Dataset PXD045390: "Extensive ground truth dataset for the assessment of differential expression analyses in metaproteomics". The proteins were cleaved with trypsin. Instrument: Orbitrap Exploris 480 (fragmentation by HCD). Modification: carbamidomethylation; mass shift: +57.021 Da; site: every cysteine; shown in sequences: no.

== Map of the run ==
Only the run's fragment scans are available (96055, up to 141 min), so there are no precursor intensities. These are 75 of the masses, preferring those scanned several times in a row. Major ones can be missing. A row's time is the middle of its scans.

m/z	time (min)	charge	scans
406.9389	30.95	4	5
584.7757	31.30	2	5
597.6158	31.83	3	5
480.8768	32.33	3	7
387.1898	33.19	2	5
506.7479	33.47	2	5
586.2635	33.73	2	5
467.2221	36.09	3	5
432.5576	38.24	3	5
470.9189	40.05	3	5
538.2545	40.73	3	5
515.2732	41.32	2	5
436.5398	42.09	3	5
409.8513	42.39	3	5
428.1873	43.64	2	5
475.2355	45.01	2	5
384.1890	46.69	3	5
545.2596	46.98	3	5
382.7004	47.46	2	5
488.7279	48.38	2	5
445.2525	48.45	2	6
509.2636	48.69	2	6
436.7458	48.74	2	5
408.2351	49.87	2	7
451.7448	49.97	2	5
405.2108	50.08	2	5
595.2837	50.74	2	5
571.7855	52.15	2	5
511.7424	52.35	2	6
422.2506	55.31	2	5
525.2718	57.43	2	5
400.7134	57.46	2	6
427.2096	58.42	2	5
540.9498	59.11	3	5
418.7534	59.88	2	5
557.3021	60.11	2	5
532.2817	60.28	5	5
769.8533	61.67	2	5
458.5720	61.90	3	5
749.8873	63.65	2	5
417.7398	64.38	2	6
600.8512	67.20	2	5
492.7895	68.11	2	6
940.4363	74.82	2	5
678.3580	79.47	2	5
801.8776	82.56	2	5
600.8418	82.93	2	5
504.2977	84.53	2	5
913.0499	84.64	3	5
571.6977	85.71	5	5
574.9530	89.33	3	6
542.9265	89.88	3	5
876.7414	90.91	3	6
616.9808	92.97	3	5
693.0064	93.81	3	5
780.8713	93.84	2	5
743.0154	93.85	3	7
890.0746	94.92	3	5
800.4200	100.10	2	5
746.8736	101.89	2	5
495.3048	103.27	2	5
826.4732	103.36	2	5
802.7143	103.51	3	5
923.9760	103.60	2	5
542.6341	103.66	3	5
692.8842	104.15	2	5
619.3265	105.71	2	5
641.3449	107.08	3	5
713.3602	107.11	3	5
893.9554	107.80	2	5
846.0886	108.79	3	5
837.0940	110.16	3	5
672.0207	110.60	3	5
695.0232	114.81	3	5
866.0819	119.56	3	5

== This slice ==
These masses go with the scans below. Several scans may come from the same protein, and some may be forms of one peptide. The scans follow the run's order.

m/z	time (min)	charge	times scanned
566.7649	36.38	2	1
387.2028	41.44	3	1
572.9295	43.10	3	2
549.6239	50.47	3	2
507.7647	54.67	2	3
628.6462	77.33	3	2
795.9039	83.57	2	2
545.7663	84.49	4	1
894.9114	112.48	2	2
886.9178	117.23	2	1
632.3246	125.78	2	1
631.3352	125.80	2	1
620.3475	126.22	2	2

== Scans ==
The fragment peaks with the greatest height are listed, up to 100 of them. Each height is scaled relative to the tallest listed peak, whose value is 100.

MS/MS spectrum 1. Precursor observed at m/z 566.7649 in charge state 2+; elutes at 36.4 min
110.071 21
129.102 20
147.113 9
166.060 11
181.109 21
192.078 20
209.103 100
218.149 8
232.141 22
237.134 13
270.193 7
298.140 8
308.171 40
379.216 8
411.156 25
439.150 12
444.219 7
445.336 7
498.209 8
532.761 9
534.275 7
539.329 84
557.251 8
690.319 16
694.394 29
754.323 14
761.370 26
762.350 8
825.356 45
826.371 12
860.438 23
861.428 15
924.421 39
Peptide: AHVAYM[Oxidation]PDGR (prob. 0.99)
From: GTP cyclohydrolase 1 (folE, Q1MGA4, Rhizobium johnstonii)
Peak annotations: 110.07 is H immonium, 181.11 is a2, 209.10 is b2, 232.14 is y2, 237.13 is int HV, 308.17 is b3, 379.22 is b4, 444.22 is y4, 690.32 is y6-CH4SO, 754.32 is y6, 825.36 is y7, 924.42 is y8

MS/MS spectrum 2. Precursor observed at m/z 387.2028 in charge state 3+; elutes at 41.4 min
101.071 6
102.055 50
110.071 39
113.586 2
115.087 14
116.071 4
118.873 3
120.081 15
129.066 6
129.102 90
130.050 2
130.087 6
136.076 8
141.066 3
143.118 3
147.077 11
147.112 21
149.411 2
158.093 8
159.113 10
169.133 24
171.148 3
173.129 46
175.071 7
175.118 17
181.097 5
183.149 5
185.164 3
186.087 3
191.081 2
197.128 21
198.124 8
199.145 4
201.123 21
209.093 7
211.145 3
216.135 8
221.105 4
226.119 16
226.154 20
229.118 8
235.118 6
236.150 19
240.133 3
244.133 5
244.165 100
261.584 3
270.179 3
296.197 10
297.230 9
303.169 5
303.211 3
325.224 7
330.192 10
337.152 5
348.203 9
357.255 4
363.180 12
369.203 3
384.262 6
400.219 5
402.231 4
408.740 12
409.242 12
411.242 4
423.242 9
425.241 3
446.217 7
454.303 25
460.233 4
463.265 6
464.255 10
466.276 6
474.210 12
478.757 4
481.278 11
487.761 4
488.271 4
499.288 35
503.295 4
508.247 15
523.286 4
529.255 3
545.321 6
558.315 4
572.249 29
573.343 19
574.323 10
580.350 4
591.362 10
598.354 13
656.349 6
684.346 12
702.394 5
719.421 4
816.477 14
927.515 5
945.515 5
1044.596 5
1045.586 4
Peptide: none found
A peptide near this m/z would explain some peaks: SSKPVVEPQHPLPK [z=4] - 147.11 is y1, 175.07 is b2, 244.17 is y2, 303.17 is b3, 400.22 is b4, 454.30 is y4, 499.29 is b5, 591.36 is y5, 598.35 is b6, 719.42 is y6, 816.48 is y7, 945.52 is y8

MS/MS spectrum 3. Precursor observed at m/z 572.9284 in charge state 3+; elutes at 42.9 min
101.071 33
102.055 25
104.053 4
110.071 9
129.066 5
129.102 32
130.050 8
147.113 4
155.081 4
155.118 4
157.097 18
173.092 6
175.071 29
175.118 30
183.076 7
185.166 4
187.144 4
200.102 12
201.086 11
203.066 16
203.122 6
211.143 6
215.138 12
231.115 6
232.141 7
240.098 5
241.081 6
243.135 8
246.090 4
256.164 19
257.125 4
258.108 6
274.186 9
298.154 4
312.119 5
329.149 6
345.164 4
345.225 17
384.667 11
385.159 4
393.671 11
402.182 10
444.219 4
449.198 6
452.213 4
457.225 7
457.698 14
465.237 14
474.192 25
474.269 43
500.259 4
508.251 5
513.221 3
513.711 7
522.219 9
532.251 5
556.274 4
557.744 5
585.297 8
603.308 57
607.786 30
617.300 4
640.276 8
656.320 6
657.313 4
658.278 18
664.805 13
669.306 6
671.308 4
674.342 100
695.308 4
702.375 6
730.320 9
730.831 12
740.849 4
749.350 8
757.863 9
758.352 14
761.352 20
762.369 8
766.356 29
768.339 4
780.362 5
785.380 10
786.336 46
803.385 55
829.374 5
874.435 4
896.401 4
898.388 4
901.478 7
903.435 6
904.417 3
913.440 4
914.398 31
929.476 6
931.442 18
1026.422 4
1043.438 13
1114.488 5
Peptide: DSDRPSQQEAEEAVR (prob. 0.99)
From: GTP cyclohydrolase 1 (folE, Q1MGA4, Rhizobium johnstonii)
Peak annotations: 101.07 is Q immonium, 102.06 is E immonium, 173.09 is int EA-CO, 175.07 is a2, 175.12 is y1, 183.08 is int EA-H2O, 201.09 is int EA, 203.07 is b2, 240.10 is int QE-H2O, 257.13 is int QQ, 258.11 is int QE, 274.19 is y2, 345.23 is y3, 384.67 is b7-H2O^2, 385.16 is b7-NH3^2, 393.67 is b7^2, 457.23 is y8-H2O^2, 457.70 is b8^2, 474.19 is b4, 474.27 is y4, 513.22 is b9-H2O^2, 513.71 is b9-NH3^2, 522.22 is b9^2, 557.74 is b10^2, 585.30 is y5-H2O, 603.31 is y5, 640.28 is b6-H2O, 657.31 is y6-NH3, 658.28 is b6, 674.34 is y6, 749.35 is y13-NH3^2, 757.86 is y13^2, 785.38 is y7-H2O, 786.34 is b7, 803.39 is y7, 913.44 is y8-H2O, 914.40 is b8, 931.44 is y8, 1026.42 is b9-NH3, 1043.44 is b9, 1114.49 is b10

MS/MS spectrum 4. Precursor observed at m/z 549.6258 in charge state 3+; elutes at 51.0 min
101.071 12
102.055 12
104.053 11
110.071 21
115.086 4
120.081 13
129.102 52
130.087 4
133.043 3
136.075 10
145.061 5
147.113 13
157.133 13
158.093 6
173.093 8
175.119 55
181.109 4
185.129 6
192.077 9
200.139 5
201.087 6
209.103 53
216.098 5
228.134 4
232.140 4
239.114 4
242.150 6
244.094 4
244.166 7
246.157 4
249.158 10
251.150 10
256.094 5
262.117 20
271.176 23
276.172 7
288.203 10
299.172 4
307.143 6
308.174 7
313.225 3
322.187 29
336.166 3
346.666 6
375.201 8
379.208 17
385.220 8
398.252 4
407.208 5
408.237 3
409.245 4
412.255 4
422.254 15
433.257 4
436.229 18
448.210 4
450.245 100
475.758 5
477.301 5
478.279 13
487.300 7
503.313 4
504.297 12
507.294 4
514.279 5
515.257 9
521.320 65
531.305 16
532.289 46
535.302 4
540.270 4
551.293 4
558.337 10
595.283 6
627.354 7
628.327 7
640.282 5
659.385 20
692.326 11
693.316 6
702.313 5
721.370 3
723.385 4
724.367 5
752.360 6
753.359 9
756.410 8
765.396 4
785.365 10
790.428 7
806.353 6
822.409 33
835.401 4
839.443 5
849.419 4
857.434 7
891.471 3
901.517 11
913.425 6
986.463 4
Peptide: RLQTQETMTAQIAR (prob. 0.90)
From: GTP cyclohydrolase 1 (folE, Q1MGA4, Rhizobium johnstonii)
Peak annotations: 101.07 is Q immonium, 102.06 is E immonium, 104.05 is M immonium, 158.09 is y1-NH3, 175.12 is y1, 246.16 is y2, 398.25 is b3, 487.30 is y4, 558.34 is y5, 627.35 is b5, 659.39 is y6, 756.41 is b6, 790.43 is y7, 839.44 is b7-H2O, 891.47 is y8

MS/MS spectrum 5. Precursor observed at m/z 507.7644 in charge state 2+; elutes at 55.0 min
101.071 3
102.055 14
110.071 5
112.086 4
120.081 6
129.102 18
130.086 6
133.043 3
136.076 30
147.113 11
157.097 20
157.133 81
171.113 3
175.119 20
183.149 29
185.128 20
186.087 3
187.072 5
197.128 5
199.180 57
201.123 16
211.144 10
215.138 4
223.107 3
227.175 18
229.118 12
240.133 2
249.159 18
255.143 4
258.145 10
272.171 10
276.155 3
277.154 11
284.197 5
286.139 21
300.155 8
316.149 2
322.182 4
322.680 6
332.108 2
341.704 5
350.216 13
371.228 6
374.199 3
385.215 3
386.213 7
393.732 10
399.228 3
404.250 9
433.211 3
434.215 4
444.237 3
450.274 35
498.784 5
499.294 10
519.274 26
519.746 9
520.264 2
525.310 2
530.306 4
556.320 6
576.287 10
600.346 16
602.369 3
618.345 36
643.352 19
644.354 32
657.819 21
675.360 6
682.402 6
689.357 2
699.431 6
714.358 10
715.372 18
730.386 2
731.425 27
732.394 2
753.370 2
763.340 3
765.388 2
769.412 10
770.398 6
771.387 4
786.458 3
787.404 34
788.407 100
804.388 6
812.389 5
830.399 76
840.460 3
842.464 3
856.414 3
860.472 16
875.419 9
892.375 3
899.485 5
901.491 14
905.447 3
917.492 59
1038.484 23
Peptide: AIDDTLNPR (prob. 0.99)
From: GTP cyclohydrolase 1 (folE, Q1MGA4, Rhizobium johnstonii)
Peak annotations: 112.09 is R-NH3 immonium, 157.13 is a2, 175.12 is y1, 185.13 is b2, 255.14 is y2-NH3, 272.17 is y2, 300.16 is b3, 332.11 is int DDT, 386.21 is y3, 499.29 is y4, 600.35 is y5, 715.37 is y6, 812.39 is y7-H2O, 830.40 is y7
Probable second peptide in the scan: IIGSPISGNR [z=2] - 227.18 is b2, 284.20 is b3, 371.23 is b4, 433.21 is y4, 643.35 is y6, 730.39 is y7, 787.40 is y8

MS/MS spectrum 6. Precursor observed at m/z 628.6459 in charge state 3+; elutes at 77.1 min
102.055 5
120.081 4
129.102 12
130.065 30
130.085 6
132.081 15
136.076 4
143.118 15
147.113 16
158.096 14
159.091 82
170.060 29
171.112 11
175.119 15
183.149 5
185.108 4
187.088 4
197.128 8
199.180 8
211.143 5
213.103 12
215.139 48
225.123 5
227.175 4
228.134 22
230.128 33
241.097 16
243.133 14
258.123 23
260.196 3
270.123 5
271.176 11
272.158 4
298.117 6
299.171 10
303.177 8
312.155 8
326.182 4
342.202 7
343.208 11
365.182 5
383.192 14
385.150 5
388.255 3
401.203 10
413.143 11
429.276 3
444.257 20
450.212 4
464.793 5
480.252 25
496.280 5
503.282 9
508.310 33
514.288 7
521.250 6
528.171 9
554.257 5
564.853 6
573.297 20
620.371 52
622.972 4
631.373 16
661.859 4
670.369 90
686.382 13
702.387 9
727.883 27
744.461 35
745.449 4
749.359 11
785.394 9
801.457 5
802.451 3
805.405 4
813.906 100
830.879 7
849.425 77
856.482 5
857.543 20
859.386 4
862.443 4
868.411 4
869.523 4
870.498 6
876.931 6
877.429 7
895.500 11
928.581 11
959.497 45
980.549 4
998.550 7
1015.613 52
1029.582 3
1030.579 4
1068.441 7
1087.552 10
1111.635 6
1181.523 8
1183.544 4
Peptide: WAGDDPTREGLLETPAR (prob. 0.99)
From: GTP cyclohydrolase 1 (folE, Q1MGA4, Rhizobium johnstonii)
Peak annotations: 102.06 is E immonium, 159.09 is W immonium, 175.12 is y1, 230.13 is a2, 258.12 is b2, 326.18 is y3-NH3, 343.21 is y3, 444.26 is y4, 573.30 is y5, 622.97 is parent-NH3^3, 661.86 is y12-NH3^2, 670.37 is y12^2, 686.38 is y6, 727.88 is y13^2, 785.39 is y14^2, 813.91 is y15^2, 849.43 is y16^2, 856.48 is y8, 1068.44 is b10-NH3, 1181.52 is b11-NH3
Probable second peptide in the scan: AVGAPIEVAGM[Oxidation]AR [z=2] - 171.11 is b2, 228.13 is b3, 299.17 is b4, 450.21 is y4, 521.25 is y5, 749.36 is y7, 862.44 is y8, 959.50 is y9, 1087.55 is y11

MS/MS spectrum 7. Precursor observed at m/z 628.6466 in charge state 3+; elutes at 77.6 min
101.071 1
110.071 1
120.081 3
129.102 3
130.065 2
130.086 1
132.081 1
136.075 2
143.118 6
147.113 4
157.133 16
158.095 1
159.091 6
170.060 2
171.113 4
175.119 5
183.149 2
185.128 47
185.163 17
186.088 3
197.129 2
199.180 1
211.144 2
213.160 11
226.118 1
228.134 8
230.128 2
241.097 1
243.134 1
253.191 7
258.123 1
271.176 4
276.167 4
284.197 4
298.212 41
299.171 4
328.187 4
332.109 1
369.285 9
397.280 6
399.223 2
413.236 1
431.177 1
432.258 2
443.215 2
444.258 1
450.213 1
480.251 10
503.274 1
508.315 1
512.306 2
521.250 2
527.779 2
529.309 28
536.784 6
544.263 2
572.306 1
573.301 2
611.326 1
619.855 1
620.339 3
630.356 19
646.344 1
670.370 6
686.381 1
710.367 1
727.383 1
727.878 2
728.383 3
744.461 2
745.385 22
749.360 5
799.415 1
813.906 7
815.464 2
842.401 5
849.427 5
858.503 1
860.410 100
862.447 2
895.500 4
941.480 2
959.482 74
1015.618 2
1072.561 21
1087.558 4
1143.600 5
The same precursor as scan 6 and at about the same time. The peaks in common include that scan's y1, y4, y5, y6, y12^2, y13^2, y15^2 and y16^2.
Peptide: WAGDDPTREGLLETPAR (prob. 0.90)
From: GTP cyclohydrolase 1 (folE, Q1MGA4, Rhizobium johnstonii)
Peak annotations: 158.10 is y1-NH3, 159.09 is W immonium, 175.12 is y1, 230.13 is a2, 258.12 is b2, 444.26 is y4, 573.30 is y5, 670.37 is y12^2, 686.38 is y6, 727.88 is y13^2, 813.91 is y15^2, 849.43 is y16^2
Probable second peptide in the scan: LALVDDTPGVTR [z=2] - 185.13 is b2, 276.17 is y2, 298.21 is b3, 397.28 is b4, 432.26 is y4, 512.31 is b5, 529.31 is y5, 630.36 is y6, 728.38 is b7, 745.39 is y7, 860.41 is y8, 959.48 is y9, 1072.56 is y10, 1143.60 is y11

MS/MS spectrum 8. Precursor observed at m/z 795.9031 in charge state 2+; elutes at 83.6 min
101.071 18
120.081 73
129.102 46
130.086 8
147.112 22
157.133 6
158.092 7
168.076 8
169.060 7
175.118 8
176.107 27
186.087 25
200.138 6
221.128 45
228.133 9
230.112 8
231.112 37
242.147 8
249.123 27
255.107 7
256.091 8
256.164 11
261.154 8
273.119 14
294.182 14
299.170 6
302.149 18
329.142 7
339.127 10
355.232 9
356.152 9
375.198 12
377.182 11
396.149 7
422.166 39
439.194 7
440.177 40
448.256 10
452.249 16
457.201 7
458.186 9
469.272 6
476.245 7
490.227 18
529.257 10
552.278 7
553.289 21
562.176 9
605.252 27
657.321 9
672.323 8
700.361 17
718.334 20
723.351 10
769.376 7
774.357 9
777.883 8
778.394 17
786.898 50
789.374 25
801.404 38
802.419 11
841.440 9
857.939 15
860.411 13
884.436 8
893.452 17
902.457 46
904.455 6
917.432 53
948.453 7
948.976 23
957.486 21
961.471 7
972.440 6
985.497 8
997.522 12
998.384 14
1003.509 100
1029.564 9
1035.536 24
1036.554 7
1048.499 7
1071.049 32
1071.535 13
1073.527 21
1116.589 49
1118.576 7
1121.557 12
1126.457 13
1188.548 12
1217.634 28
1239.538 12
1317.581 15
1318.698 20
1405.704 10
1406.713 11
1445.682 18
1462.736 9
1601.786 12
Peptide: QGSTTLTTTFTGTFK (prob. 0.99)
From: GTP cyclohydrolase 1 (folE, Q1MGA4, Rhizobium johnstonii)
Peak annotations: 101.07 is a1, 120.08 is F immonium, 129.10 is y1-H2O, 130.09 is y1-NH3, 147.11 is y1, 158.09 is a2, 168.08 is b2-H2O, 169.06 is b2-NH3, 186.09 is b2, 221.13 is int TF-CO, 231.11 is int TF-H2O, 249.12 is int TF, 255.11 is b3-H2O, 256.09 is b3-NH3, 273.12 is b3, 294.18 is y2, 356.15 is b4-H2O, 452.25 is y4, 457.20 is b5-H2O, 458.19 is b5-NH3, 553.29 is y5, 672.32 is b7-NH3, 700.36 is y6, 723.35 is y14-NH3^2, 786.90 is parent-H2O^2, 801.40 is y7, 884.44 is y8-H2O, 902.46 is y8, 985.50 is y9-H2O, 1003.51 is y9, 1116.59 is y10, 1121.56 is b11-H2O, 1217.63 is y11, 1318.70 is y12, 1405.70 is y13, 1406.71 is y13 M+1, 1462.74 is y14

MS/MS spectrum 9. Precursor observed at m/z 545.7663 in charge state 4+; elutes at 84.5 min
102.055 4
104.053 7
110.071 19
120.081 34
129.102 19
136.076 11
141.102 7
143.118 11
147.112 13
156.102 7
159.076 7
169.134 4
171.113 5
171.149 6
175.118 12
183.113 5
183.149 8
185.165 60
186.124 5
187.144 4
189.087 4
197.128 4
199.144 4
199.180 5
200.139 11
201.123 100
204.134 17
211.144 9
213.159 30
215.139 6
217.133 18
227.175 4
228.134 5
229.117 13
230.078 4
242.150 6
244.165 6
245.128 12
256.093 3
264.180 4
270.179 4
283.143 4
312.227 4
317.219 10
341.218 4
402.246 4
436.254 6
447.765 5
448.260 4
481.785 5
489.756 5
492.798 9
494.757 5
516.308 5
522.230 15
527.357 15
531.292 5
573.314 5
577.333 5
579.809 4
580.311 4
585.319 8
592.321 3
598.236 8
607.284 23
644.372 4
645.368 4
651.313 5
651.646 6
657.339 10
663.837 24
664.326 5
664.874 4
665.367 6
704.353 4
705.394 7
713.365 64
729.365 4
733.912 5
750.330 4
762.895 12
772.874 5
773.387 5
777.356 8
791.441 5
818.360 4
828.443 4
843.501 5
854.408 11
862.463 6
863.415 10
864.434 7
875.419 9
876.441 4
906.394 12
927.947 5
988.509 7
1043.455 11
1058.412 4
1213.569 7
Peptide: DIPFYSHCEHHMVPIIGK (prob. 0.99)
From: GTP cyclohydrolase 1 (folE, Q1MGA4, Rhizobium johnstonii)
Peak annotations: 102.06 is E immonium, 104.05 is M immonium, 110.07 is H immonium, 120.08 is F immonium, 129.10 is y1-H2O, 136.08 is Y immonium, 147.11 is y1, 186.12 is y2-H2O, 201.12 is a2, 204.13 is y2, 229.12 is b2, 264.18 is y5^2, 317.22 is y3, 447.77 is y8^2, 527.36 is y5, 651.31 is y16^3, 651.65 is y16^3 M+1, 729.37 is y12^2, 772.87 is y13^2, 818.36 is b13-H2O^2, 854.41 is y14^2, 927.95 is y15^2
Probable second peptide in the scan: LVVIGLHEMDEGAVR [z=3] - 175.12 is y1, 213.16 is b2, 312.23 is b3, 402.25 is y4, 777.36 is y7, 906.39 is y8, 1043.46 is y9, 1213.57 is y11

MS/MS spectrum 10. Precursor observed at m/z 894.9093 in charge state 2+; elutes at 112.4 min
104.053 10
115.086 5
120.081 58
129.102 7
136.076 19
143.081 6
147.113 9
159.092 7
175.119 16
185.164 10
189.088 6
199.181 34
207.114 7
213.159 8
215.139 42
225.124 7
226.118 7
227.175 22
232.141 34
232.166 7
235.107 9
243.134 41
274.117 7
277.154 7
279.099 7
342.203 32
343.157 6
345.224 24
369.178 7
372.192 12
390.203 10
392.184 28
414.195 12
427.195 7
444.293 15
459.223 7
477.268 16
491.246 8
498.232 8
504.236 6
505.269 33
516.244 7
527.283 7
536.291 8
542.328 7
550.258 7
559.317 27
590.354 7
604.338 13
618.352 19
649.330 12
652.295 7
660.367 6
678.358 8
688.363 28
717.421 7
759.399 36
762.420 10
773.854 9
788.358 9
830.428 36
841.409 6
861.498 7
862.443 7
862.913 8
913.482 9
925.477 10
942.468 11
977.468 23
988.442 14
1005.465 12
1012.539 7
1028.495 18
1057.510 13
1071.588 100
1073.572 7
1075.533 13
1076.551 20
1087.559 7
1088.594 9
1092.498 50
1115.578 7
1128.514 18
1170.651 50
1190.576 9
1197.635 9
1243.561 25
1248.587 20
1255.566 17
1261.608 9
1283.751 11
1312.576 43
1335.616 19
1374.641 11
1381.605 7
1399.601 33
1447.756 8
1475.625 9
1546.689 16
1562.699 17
Peptide: ELFSGYDM[Oxidation]AAEDVLGR (prob. 0.99)
From: GTP cyclohydrolase 1 (folE, Q1MGA4, Rhizobium johnstonii)
Peak annotations: 104.05 is M immonium, 120.08 is F immonium, 136.08 is Y immonium, 175.12 is y1, 215.14 is a2, 225.12 is b2-H2O, 232.14 is y2, 243.13 is b2, 345.22 is y3, 372.19 is b3-H2O, 390.20 is b3, 444.29 is y4, 459.22 is b4-H2O, 516.24 is b5-H2O, 559.32 is y5, 688.36 is y6, 759.40 is y7, 773.85 is y14^2, 830.43 is y8, 862.91 is parent-CH4SO^2, 977.47 is y9, 1028.50 is y10-CH4SO, 1092.50 is y10, 1248.59 is y12-CH4SO, 1255.57 is y11, 1312.58 is y12, 1335.62 is y13-CH4SO, 1381.61 is y13-H2O, 1399.60 is y13, 1546.69 is y14
Probable second peptide in the scan: LLDYIVPDTVHVLYK [z=2] - 147.11 is y1, 227.18 is b2, 342.20 is b3, 505.27 is b4, 618.35 is b5, 717.42 is b6, 1071.59 is y9, 1170.65 is y10

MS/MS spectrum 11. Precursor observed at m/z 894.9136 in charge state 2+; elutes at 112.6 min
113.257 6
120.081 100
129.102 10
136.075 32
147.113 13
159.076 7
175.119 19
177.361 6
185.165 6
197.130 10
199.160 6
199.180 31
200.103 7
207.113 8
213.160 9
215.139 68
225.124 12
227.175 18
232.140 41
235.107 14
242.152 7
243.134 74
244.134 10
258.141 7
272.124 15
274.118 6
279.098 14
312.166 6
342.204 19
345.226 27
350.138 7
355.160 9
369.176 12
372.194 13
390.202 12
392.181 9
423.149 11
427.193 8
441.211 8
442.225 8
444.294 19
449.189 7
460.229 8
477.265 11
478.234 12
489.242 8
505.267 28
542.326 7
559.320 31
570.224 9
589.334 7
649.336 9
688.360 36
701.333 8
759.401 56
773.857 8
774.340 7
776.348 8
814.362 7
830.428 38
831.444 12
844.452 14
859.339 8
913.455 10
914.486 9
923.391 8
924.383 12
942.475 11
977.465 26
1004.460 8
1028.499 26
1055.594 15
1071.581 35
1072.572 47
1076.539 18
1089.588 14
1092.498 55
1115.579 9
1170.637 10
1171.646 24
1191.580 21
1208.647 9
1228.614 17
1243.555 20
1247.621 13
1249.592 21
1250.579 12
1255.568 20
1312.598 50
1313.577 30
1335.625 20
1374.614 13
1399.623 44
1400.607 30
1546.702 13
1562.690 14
The same precursor as scan 10 and at about the same time. The peaks in common include that scan's y8, y9, y10, y11, y12, y13, y14 and y14^2.
Peptide: ELFSGYDM[Oxidation]AAEDVLGR (prob. 0.99)
From: GTP cyclohydrolase 1 (folE, Q1MGA4, Rhizobium johnstonii)
Peak annotations: 120.08 is F immonium, 136.08 is Y immonium, 175.12 is y1, 185.17 is int VL-CO, 207.11 is int FS-CO, 213.16 is int VL, 215.14 is a2, 225.12 is b2-H2O, 232.14 is y2, 235.11 is int FS, 243.13 is b2, 272.12 is int AAE, 279.10 is int YD, 345.23 is y3, 372.19 is b3-H2O, 390.20 is b3, 423.15 is int SGYD, 444.29 is y4, 489.24 is y9^2, 559.32 is y5, 688.36 is y6, 759.40 is y7, 773.86 is y14^2, 830.43 is y8, 977.47 is y9, 1028.50 is y10-CH4SO, 1092.50 is y10, 1255.57 is y11, 1312.60 is y12, 1335.63 is y13-CH4SO, 1399.62 is y13, 1546.70 is y14

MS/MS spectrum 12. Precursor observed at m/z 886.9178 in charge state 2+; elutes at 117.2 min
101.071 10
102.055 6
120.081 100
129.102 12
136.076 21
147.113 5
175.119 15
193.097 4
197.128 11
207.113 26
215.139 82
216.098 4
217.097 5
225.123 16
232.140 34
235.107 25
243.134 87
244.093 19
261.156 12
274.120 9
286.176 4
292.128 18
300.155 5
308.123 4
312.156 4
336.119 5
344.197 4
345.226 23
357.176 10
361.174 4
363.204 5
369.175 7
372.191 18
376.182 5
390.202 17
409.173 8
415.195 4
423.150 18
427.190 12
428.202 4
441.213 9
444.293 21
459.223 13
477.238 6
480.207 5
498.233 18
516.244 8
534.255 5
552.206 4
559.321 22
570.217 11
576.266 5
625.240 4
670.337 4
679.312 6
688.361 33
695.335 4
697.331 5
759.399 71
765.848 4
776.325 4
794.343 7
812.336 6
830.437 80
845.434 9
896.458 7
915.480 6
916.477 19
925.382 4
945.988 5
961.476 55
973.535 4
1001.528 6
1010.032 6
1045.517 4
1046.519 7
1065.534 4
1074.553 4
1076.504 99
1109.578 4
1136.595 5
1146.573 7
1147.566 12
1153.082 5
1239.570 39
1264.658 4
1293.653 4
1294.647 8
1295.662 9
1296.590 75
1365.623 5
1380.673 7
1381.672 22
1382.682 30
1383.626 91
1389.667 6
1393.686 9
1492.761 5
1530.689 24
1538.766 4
Against scan 10, the neutral mass is about 15.98 Da lighter. The peaks in common include that scan's y1, y2, y3, y4, y5, y6, y7 and y8. Shifted by that mass: that scan's y9 to 961.48, y10 to 1076.50, y11 to 1239.57, y12 to 1296.59, y13 to 1383.63.
Peptide: ELFSGYDMAAEDVLGR (prob. 0.90)
From: GTP cyclohydrolase 1 (folE, Q1MGA4, Rhizobium johnstonii)
Peak annotations: 102.06 is a1, 120.08 is F immonium, 136.08 is Y immonium, 175.12 is y1, 207.11 is int FS-CO, 215.14 is a2, 217.10 is int FS-H2O, 225.12 is b2-H2O, 232.14 is y2, 235.11 is int FS, 243.13 is b2, 274.12 is int MAA, 292.13 is int FSG, 308.12 is int SGY, 336.12 is int GYD, 345.23 is y3, 372.19 is b3-H2O, 390.20 is b3, 423.15 is int SGYD, 444.29 is y4, 459.22 is b4-H2O, 477.24 is b4, 516.24 is b5-H2O, 534.26 is b5, 559.32 is y5, 679.31 is b6-H2O, 688.36 is y6, 759.40 is y7, 765.85 is y14^2, 794.34 is b7-H2O, 830.44 is y8, 925.38 is b8-H2O, 961.48 is y9, 1076.50 is y10, 1239.57 is y11, 1296.59 is y12, 1383.63 is y13, 1530.69 is y14

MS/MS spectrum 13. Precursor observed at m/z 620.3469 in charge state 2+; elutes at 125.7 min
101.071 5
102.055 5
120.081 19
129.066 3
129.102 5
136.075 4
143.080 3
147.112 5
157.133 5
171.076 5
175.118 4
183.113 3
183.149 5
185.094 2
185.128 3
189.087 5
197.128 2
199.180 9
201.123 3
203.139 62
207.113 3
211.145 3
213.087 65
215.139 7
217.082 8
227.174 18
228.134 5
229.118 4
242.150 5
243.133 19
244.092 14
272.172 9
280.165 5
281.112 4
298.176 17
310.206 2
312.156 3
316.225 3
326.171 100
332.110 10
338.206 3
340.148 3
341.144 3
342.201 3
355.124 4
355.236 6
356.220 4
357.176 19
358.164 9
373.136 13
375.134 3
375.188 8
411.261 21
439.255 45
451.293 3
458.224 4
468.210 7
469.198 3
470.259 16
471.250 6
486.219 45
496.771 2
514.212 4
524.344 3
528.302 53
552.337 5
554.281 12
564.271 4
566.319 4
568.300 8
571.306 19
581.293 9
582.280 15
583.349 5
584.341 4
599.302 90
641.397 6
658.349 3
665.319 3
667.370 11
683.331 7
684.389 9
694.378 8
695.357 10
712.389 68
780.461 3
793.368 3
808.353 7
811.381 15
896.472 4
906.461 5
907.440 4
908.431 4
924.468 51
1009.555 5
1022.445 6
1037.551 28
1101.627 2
Peptide: LEDQIIPDIIA (prob. 0.99)
From: DUF465 domain-containing protein (RL4043, Q1MBZ9, Rhizobium johnstonii)
Peak annotations: 101.07 is Q immonium, 102.06 is E immonium, 183.15 is int IP-CO, 185.09 is int PD-CO, 185.13 is y2-H2O, 199.18 is int II-CO, 201.12 is int DI-CO, 203.14 is y2, 211.15 is int IP, 213.09 is int PD, 215.14 is a2, 227.17 is int II, 229.12 is int DI, 242.15 is int QI, 243.13 is b2, 244.09 is int DQ, 316.23 is y3, 326.17 is int IPD, 340.15 is b3-H2O, 342.20 is int DII, 355.12 is int EDQ-H2O, 355.24 is int QII, 357.18 is int DQI, 358.16 is b3, 373.14 is int EDQ, 439.26 is int IIPD, 458.22 is a4, 468.21 is b4-H2O, 469.20 is b4-NH3, 470.26 is int DQII, 486.22 is b4, 528.30 is y5, 571.31 is a5, 581.29 is b5-H2O, 582.28 is b5-NH3, 599.30 is b5, 684.39 is a6, 694.38 is b6-H2O, 695.36 is b6-NH3, 712.39 is b6, 896.47 is a8, 906.46 is b8-H2O, 907.44 is b8-NH3, 924.47 is b8, 1009.56 is a9, 1037.55 is b9

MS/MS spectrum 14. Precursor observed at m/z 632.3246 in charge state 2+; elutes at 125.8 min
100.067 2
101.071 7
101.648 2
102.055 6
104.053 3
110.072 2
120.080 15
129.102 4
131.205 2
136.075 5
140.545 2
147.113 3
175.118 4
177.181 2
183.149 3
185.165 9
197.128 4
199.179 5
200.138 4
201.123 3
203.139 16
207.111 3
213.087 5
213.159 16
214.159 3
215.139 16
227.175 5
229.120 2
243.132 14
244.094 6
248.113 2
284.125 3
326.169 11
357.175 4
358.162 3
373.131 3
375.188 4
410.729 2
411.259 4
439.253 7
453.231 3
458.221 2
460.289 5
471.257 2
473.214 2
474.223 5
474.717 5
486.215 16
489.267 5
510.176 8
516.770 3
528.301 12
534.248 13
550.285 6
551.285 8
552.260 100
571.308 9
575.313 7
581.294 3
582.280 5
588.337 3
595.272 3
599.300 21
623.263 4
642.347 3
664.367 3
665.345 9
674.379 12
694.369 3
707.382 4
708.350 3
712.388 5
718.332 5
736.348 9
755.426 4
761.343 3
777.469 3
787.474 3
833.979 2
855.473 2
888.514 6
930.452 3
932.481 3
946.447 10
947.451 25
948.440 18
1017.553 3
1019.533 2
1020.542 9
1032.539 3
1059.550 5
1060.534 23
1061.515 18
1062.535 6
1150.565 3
Against scan 13, the neutral mass is about 23.96 Da heavier. The peaks in common include that scan's b2, b3, b4, b5, b6 and y2. Shifted by that mass: scan 13's b8 to 948.44, b9 to 1061.52, y5 to 552.26.
Peptide: LEDQIIPDIIA + an aluminium ion in place of three protons (+23.958 Da) (site open) (prob. 0.90)
From: DUF465 domain-containing protein (RL4043, Q1MBZ9, Rhizobium johnstonii)
Peak annotations: 101.07 is Q immonium, 102.06 is E immonium, 203.14 is y2, 215.14 is a2, 243.13 is b2, 357.18 is int DQI, 358.16 is b3, 458.22 is a4, 486.22 is b4, 534.25 is y5-H2O, 552.26 is y5, 571.31 is a5, 581.29 is b5-H2O, 582.28 is b5-NH3, 599.30 is b5, 665.35 is y6, 694.37 is b6-H2O, 712.39 is b6, 948.44 is b8, 1061.52 is b9, 1150.57 is y10

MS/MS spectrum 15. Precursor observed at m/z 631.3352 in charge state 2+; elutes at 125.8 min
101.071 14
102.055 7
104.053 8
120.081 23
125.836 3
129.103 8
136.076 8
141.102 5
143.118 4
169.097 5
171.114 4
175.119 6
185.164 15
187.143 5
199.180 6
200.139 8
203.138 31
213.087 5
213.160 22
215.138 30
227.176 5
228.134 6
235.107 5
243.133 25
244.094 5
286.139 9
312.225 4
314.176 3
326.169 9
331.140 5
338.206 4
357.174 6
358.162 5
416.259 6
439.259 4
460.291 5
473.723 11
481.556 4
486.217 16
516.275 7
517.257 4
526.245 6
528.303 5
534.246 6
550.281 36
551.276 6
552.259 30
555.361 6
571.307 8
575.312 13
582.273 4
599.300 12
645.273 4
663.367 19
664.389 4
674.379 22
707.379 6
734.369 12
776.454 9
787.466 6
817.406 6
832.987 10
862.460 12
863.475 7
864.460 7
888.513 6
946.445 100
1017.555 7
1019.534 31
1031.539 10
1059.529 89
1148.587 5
Relative to scan 13, the neutral mass is about 21.98 Da heavier. Shared peaks include that scan's b2, b3, b4, b5 and y2. Moved by the same mass: scan 13's b8 to 946.45, b9 to 1059.53, y5 to 550.28.
Peptide: LEDQIIPDIIA with a sodium ion in place of a proton (+21.982 Da) (unlocalised) (prob. 0.90)
From: DUF465 domain-containing protein (RL4043, Q1MBZ9, Rhizobium johnstonii)
Peak annotations: 101.07 is Q immonium, 102.06 is E immonium, 199.18 is int II-CO, 203.14 is y2, 215.14 is a2, 227.18 is int II, 243.13 is b2, 244.09 is int DQ, 357.17 is int DQI, 358.16 is b3, 486.22 is b4, 550.28 is y5, 571.31 is a5, 582.27 is b5-NH3, 599.30 is b5, 663.37 is y6, 776.45 is y7, 946.45 is b8, 1019.53 is y9, 1031.54 is a9, 1059.53 is b9, 1148.59 is y10

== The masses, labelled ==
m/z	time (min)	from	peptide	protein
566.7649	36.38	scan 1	AHVAYM[Oxidation]PDGR	folE
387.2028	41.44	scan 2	unknown	-
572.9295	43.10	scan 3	DSDRPSQQEAEEAVR	folE
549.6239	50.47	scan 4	RLQTQETMTAQIAR	folE
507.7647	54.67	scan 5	AIDDTLNPR	folE
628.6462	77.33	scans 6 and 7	WAGDDPTREGLLETPAR	folE
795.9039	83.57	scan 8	QGSTTLTTTFTGTFK	folE
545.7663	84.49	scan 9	DIPFYSHCEHHMVPIIGK	folE
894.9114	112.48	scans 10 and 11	ELFSGYDM[Oxidation]AAEDVLGR	folE
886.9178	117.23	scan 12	ELFSGYDMAAEDVLGR	folE
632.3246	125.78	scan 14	LEDQIIPDIIA and an aluminium ion in place of three protons (+23.958 Da), position not fixed by the fragments	DUF465 domain-containing protein (Q1MBZ9)
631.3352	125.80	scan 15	LEDQIIPDIIA with a sodium ion in place of a proton (+21.982 Da); the site is not settled	DUF465 domain-containing protein (Q1MBZ9)
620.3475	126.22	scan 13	LEDQIIPDIIA	DUF465 domain-containing protein (Q1MBZ9)

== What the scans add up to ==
- Scans 1, 3, 4, 5, 6, 7, 8, 9, 10, 11 and 12: 8 peptides of GTP cyclohydrolase 1 (folE, Q1MGA4, Rhizobium johnstonii). These scans cover residues 14-28, 33-49, 56-71, 87-114, 131-153 and 174-188 of its 204 residues.